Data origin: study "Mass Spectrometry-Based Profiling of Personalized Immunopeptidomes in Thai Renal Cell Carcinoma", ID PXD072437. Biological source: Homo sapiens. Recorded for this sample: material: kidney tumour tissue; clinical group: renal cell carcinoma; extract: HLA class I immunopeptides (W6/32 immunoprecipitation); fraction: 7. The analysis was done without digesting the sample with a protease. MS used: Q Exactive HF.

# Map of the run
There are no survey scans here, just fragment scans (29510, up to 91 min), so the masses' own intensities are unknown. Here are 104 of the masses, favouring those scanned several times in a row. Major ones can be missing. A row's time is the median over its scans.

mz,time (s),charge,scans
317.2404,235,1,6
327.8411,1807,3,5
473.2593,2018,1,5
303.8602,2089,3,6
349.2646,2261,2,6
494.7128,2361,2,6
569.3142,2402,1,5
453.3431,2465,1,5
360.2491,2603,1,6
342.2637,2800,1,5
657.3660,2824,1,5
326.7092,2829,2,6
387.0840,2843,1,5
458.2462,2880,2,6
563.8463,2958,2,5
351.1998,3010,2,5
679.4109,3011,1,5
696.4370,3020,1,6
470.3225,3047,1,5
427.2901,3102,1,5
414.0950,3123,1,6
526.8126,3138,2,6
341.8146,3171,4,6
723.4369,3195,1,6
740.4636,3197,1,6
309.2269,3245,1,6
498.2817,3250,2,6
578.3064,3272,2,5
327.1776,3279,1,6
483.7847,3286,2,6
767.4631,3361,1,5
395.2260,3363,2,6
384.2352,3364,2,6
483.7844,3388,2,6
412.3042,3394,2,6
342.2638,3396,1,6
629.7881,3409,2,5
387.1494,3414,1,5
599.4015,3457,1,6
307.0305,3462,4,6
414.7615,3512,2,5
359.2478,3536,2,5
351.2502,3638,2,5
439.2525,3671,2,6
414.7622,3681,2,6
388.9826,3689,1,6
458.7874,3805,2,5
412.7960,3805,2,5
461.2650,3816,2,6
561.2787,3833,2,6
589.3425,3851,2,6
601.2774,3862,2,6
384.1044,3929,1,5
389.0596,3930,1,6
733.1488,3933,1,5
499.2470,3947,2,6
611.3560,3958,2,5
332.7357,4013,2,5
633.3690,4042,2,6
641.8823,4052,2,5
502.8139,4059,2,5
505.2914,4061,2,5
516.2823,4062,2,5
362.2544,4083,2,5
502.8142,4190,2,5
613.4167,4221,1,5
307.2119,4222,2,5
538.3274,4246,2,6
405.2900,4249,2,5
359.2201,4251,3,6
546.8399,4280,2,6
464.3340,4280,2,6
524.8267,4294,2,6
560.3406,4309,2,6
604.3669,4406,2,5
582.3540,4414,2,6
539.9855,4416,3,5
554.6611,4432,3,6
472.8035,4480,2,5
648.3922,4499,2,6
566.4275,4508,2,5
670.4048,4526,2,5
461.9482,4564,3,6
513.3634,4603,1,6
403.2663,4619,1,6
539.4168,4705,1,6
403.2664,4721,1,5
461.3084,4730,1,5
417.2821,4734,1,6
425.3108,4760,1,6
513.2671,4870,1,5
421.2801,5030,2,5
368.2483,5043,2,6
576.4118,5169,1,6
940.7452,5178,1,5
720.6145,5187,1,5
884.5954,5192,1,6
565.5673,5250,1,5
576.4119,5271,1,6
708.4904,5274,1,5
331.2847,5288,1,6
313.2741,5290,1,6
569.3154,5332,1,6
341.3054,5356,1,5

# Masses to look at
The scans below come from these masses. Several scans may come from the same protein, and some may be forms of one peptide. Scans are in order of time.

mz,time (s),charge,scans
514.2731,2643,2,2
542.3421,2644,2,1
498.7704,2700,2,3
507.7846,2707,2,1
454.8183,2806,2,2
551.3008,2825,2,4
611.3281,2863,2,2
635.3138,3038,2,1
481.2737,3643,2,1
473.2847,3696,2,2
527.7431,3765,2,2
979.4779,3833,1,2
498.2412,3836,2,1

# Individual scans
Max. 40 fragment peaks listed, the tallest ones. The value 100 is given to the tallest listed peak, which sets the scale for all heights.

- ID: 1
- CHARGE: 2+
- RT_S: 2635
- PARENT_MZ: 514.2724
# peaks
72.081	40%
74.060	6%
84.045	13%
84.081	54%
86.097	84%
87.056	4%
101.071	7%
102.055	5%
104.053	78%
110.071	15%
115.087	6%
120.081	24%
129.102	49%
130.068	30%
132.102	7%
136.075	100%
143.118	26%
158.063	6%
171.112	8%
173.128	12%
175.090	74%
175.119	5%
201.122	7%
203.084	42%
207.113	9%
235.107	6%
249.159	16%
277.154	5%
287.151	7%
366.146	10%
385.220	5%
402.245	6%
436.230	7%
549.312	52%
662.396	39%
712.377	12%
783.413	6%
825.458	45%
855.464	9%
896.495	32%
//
Peak identities: imm(L/I) at 86.097; imm(N) at 87.056; imm(M) at 104.053; imm(F) at 120.081; y1 at 132.102; imm(Y) at 136.075; a2 at 175.090; b2 at 203.084; internal-AY-CO at 207.113; internal-AY at 235.107; internal-YL-CO at 249.159; internal-YL at 277.154; b3 at 366.146; y3-NH3 at 385.220; y3 at 402.245; y4 at 549.312; y5 at 662.396; y6 at 825.458; y7 at 896.495
Proposed peptides:
  MAYLFRNI, very high
Source protein: Phosphoribosyl pyrophosphate synthase-associated protein 1 (PRPSAP1, Q14558)

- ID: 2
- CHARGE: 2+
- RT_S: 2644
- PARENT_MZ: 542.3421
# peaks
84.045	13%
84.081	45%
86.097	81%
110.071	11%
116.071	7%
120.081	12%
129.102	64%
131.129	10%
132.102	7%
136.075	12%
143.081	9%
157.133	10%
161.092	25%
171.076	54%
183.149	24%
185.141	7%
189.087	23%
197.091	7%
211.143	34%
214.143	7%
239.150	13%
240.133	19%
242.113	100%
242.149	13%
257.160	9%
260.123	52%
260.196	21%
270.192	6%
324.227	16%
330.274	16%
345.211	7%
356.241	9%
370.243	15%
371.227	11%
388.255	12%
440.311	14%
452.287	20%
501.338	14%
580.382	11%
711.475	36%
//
Peak identities: imm(Q-NH3) at 84.045; imm(K-NH3) at 84.081; imm(L/I) at 86.097; y1 at 132.102; a2 at 161.092; b2-H2O at 171.076; internal-LP-CO at 183.149; b2 at 189.087; internal-LP at 211.143; b3-H2O at 242.113; internal-IQ at 242.149; internal-QK at 257.160; b3 at 260.123; y2 at 260.196; internal-LPI at 324.227; y6(2+) at 356.241; y3-H2O at 370.243; y3-NH3 at 371.227; y3 at 388.255; internal-PIIQ at 452.287; y4 at 501.338; internal-PIIQK at 580.382; y6 at 711.475
Proposed peptides:
  TSALPIIQKL, very high
Source protein: Perilipin-2 (PLIN2, Q99541)

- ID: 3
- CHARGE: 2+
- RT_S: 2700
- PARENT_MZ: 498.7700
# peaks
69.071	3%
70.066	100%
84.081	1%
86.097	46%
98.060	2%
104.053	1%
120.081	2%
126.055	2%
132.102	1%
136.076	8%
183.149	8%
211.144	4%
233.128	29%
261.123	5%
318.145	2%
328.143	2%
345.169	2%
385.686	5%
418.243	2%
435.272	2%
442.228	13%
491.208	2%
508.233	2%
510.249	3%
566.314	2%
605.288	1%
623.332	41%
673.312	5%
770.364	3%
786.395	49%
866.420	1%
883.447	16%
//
Peak identities: imm(P) at 70.066; imm(L/I) at 86.097; imm(M) at 104.053; imm(F) at 120.081; y1 at 132.102; imm(Y) at 136.076; a2 at 183.149; b2 at 211.144; internal-PY-CO at 233.128; internal-PY at 261.123; internal-PYG at 318.145; internal-GMR at 345.169; y3-NH3 at 418.243; y3 at 435.272; y7(2+) at 442.228; internal-YGMR at 508.233; y4 at 566.314; internal-PYGMR at 605.288; y5 at 623.332; y6 at 786.395; y7-NH3 at 866.420; y7 at 883.447
Proposed peptides:
  IPYGMRFI, very high
Source protein: Ras GTPase-activating-like protein IQGAP1 (IQGAP1, P46940)

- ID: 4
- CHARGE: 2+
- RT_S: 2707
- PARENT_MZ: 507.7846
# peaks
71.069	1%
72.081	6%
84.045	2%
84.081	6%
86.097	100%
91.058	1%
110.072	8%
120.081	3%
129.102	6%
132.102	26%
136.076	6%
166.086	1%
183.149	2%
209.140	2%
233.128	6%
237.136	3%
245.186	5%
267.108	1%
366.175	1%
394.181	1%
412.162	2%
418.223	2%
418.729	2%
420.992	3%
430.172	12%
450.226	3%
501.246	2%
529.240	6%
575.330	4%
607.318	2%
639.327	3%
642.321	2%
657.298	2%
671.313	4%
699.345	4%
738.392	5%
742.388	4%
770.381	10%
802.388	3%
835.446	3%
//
Peak identities: imm(V) at 72.081; imm(E-H2O) at 84.045; imm(L/I) at 86.097; imm(H) at 110.072; y1 at 132.102; imm(Y) at 136.076; internal-HV-CO at 209.140; internal-HV at 237.136; y2 at 245.186; internal-EH at 267.108; internal-EHV at 366.175; b3-H2O at 412.162; b3 at 430.172; a4 at 501.246; b4 at 529.240; b5 at 642.321; b6 at 699.345; a7 at 742.388; b7 at 770.381
Proposed peptides:
  YEHVLGALL, high
Source protein: Phosphatidylinositol 4-phosphate 3-kinase C2 domain-containing subunit alpha (PIK3C2A, O00443)

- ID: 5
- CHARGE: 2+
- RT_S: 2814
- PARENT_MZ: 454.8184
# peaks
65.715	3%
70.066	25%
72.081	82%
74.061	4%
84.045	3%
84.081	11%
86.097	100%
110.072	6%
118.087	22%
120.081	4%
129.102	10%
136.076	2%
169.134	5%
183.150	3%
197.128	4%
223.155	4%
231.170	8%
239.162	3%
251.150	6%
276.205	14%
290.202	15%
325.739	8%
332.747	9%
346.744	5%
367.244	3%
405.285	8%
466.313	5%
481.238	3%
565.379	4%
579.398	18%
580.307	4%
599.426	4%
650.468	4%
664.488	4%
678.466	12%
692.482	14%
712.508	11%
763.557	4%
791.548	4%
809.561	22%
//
Peak identities: imm(P) at 70.066; imm(V) at 72.081; imm(L/I) at 86.097; y1 at 118.087; a2 at 169.134; b2 at 197.128; y2 at 231.170; internal-PLR at 367.244; y7(2+) at 405.285; b4 at 466.313; b5 at 565.379; internal-PLRVL at 579.398; y5 at 599.426; a6 at 650.468; b6 at 678.466; internal-PLRVLL at 692.482; y6 at 712.508; a7 at 763.557; b7 at 791.548; y7 at 809.561
Proposed peptides:
  VPLRVLLV, very high
Source protein: Inactive phospholipid phosphatase 7 (PLPP7, Q8NBV4)

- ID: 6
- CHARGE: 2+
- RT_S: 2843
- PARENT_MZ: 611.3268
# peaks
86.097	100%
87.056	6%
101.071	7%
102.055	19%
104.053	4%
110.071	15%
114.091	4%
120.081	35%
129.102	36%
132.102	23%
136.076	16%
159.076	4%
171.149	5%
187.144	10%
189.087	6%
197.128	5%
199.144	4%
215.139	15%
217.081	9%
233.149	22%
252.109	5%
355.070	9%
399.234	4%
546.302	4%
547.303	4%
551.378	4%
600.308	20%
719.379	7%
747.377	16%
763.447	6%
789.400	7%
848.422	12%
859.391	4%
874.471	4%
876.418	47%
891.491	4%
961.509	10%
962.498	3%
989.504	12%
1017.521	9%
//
Peak identities: imm(L/I) at 86.097; imm(N) at 87.056; imm(E) at 102.055; y1-H2O at 114.091; imm(F) at 120.081; y1 at 132.102; y2-H2O at 215.139; y2 at 233.149; b3 at 399.234; b5 at 600.308; a6 at 719.379; b6 at 747.377; a7 at 848.422; b7-NH3 at 859.391; b7 at 876.418; a8 at 961.509; b8 at 989.504
Proposed peptides:
  RELSNFELTL, very high
Source protein: FRAS1-related extracellular matrix protein 2 (FREM2, Q5SZK8)

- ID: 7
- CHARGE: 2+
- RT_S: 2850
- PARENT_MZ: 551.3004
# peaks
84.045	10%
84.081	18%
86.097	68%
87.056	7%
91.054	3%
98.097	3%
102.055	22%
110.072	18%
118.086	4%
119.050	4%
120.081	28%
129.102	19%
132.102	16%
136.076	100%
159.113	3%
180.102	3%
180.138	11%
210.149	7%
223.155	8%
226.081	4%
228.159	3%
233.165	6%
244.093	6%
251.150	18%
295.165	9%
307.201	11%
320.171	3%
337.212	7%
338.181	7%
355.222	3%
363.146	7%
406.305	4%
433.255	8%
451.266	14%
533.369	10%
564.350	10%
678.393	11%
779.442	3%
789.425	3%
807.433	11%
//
Peak identities: imm(E-H2O) at 84.045; imm(L/I) at 86.097; imm(N) at 87.056; imm(E) at 102.055; imm(H) at 110.072; y1 at 132.102; imm(Y) at 136.076; a2 at 223.155; internal-NE-H2O at 226.081; internal-NE at 244.093; b2 at 251.150; y2 at 295.165; b3-H2O at 320.171; b3 at 338.181; b4-H2O at 433.255; b4 at 451.266; b5 at 564.350; b6 at 678.393; a7 at 779.442; b7-H2O at 789.425; b7 at 807.433
Proposed peptides:
  HLSIINEYL, very high
Source protein: Ras GTPase-activating-like protein IQGAP1 (IQGAP1, P46940)

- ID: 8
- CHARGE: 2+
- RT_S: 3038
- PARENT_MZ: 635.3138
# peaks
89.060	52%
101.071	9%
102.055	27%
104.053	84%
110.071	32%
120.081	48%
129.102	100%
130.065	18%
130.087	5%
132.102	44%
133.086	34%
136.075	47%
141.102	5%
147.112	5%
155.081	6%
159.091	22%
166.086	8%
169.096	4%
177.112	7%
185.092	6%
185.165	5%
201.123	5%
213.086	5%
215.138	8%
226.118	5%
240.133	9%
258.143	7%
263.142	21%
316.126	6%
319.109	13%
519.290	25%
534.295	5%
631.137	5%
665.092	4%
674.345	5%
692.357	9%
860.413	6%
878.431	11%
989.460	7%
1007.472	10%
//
Peak identities: imm(E) at 102.055; imm(M) at 104.053; y1 at 132.102; imm(Y) at 136.075; imm(W) at 159.091; b2-H2O at 240.133; b2 at 258.143; y2 at 263.142; b4 at 534.295; b6-H2O at 674.345; b6 at 692.357; b7-H2O at 860.413; b7 at 878.431; b8-H2O at 989.460; b8 at 1007.472
Proposed peptides:
  KELYGTWEML, very high
Source protein: Protein Niban 2 (NIBAN2, Q96TA1)

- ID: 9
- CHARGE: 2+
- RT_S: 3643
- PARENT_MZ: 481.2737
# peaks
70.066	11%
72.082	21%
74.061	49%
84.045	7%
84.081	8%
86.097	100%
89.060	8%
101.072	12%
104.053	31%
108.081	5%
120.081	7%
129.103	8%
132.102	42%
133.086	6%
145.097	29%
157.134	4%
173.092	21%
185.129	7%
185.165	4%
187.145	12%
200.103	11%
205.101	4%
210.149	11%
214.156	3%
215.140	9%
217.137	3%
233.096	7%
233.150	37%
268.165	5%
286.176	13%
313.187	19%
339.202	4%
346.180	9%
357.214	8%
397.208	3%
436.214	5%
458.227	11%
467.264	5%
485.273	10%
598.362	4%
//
Peak identities: a1 at 74.061; imm(Q-NH3) at 84.045; imm(L/I) at 86.097; imm(Q) at 101.072; imm(M) at 104.053; y1 at 132.102; a2 at 145.097; internal-AL-CO at 157.134; b2 at 173.092; internal-AL at 185.129; internal-AQ at 200.103; internal-MT-CO at 205.101; y2-H2O at 215.140; internal-MT at 233.096; y2 at 233.150; b3-H2O at 268.165; b3 at 286.176; internal-LAQ at 313.187; b4-H2O at 339.202; y3-H2O at 346.180; b4 at 357.214; b5-H2O at 467.264; b5 at 485.273; b6 at 598.362
Proposed peptides:
  TALAQIMTI, very high
Source protein: Cell division cycle 7-related protein kinase (CDC7, O00311)

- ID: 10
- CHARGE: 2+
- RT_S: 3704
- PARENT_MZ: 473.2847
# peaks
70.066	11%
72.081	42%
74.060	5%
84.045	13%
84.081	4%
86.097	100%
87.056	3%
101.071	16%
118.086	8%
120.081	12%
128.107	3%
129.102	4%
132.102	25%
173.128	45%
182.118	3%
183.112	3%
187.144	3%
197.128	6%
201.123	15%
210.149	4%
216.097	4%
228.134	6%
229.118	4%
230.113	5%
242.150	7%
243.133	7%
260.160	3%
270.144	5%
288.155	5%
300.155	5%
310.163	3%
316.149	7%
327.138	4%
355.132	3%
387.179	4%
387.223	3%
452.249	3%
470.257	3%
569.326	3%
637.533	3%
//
Peak identities: imm(V) at 72.081; imm(Q-NH3) at 84.045; imm(L/I) at 86.097; imm(Q) at 101.071; y1 at 132.102; a2 at 173.128; b2-H2O at 183.112; b2 at 201.123; internal-VQ at 228.134; y2-H2O at 242.150; y2-NH3 at 243.133; y2 at 260.160; b3-H2O at 270.144; b3 at 288.155; internal-SSLV at 387.223; b5-H2O at 470.257; b6-H2O at 569.326
Proposed peptides:
  SLSSLVVQL, moderate

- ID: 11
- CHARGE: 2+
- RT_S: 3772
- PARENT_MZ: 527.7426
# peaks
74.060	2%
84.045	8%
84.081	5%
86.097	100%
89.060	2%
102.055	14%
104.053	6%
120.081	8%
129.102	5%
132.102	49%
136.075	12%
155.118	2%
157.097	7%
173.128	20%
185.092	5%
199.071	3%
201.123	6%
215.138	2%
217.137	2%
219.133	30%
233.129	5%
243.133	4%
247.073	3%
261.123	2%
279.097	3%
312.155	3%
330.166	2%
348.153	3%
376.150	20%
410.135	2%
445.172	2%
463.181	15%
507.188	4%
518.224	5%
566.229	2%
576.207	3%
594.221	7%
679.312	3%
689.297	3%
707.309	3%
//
Peak identities: imm(E-H2O) at 84.045; imm(L/I) at 86.097; imm(E) at 102.055; imm(M) at 104.053; y1 at 132.102; imm(Y) at 136.075; a2 at 157.097; b2 at 185.092; y2-H2O at 201.123; internal-LE-CO at 215.138; y2 at 219.133; internal-PY-CO at 233.129; internal-LE at 243.133; internal-DM at 247.073; internal-PY at 261.123; internal-YD at 279.097; y3-H2O at 330.166; b3 at 348.153; internal-PYD at 376.150; internal-YDM at 410.135; b4-H2O at 445.172; b4 at 463.181; internal-PYDM at 507.188; a5 at 566.229; b5-H2O at 576.207; b5 at 594.221; a6 at 679.312; b6-H2O at 689.297; b6 at 707.309
Proposed peptides:
  SPYDMLESI, very high
Source protein: Annexin A2 (ANXA2, P07355) (or a close relative)

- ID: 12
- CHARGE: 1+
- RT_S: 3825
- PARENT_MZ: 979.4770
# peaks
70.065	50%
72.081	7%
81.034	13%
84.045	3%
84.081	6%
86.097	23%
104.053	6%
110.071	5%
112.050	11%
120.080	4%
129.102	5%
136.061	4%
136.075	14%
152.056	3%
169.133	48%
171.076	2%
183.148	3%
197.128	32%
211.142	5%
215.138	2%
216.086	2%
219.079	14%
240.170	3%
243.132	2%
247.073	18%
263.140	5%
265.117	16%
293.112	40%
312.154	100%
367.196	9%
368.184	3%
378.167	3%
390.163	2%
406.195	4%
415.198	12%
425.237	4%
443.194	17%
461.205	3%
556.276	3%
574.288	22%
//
Peak identities: imm(P) at 70.065; imm(V) at 72.081; imm(E-H2O) at 84.045; imm(L/I) at 86.097; imm(M) at 104.053; imm(Y) at 136.075; y2 at 263.140; a2 at 265.117; b2 at 293.112; internal-PVD at 312.154; y3 at 378.167; b3 at 406.195; internal-IPVD at 425.237; internal-PVDM at 443.194; y5-H2O at 556.276; y5 at 574.288
Proposed peptides:
  YEIPVDML, very high
Source protein: Proteasome subunit alpha type-6 (PSMA6, P60900)

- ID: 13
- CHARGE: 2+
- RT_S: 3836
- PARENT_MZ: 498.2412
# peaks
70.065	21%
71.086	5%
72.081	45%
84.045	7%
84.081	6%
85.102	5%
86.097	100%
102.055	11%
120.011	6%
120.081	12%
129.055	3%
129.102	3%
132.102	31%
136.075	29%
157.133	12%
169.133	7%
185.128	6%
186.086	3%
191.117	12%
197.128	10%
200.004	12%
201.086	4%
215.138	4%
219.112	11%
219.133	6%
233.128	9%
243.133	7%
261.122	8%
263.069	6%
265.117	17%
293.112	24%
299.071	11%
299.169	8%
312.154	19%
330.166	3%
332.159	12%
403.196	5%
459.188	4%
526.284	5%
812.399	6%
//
Peak identities: imm(P) at 70.065; imm(V) at 72.081; imm(E-H2O) at 84.045; imm(L/I) at 86.097; imm(E) at 102.055; y1 at 132.102; imm(Y) at 136.075; internal-PV-CO at 169.133; internal-PV at 197.128; y2-CH4SO at 215.138; internal-EI at 243.133; internal-DM(+15.99) at 263.069; a2 at 265.117; b2 at 293.112; internal-PVD at 312.154; y3-CH4SO at 330.166; internal-PVDM(+15.99) at 459.188; y5-CH4SO at 526.284
Proposed peptides:
  YEIPVDM(+15.99)L, moderate
Source protein: Proteasome subunit alpha type-6 (PSMA6, P60900), if the peptide is right

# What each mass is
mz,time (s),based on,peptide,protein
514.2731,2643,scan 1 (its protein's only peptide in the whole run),MAYLFRNI,PRPSAP1 (rests on one peptide)
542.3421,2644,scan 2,TSALPIIQKL,PLIN2
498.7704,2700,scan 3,IPYGMRFI,IQGAP1
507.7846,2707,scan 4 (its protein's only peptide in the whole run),YEHVLGALL,PIK3C2A (rests on one peptide)
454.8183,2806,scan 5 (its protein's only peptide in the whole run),VPLRVLLV,PLPP7 (rests on one peptide)
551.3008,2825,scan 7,HLSIINEYL,IQGAP1
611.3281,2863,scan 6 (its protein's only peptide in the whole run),RELSNFELTL,FREM2 (rests on one peptide)
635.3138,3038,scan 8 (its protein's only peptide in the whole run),KELYGTWEML,NIBAN2 (rests on one peptide)
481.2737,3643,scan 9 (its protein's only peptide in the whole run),TALAQIMTI,CDC7 (rests on one peptide)
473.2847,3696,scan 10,SLSSLVVQL (uncertain),-
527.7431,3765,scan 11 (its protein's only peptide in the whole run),SPYDMLESI,ANXA2 (or a close relative) (rests on one peptide)
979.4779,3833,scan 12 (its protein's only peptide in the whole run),YEIPVDML,PSMA6 (rests on one peptide)
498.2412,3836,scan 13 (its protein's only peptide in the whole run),YEIPVDM(+15.99)L (uncertain),"PSMA6, if the peptide is right (rests on one peptide)"

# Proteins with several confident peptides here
- Scans 3 and 7: 2 peptides of Ras GTPase-activating-like protein IQGAP1 (IQGAP1, P46940). These scans cover residues 1156-1163 and 1247-1255 of its 1657 residues.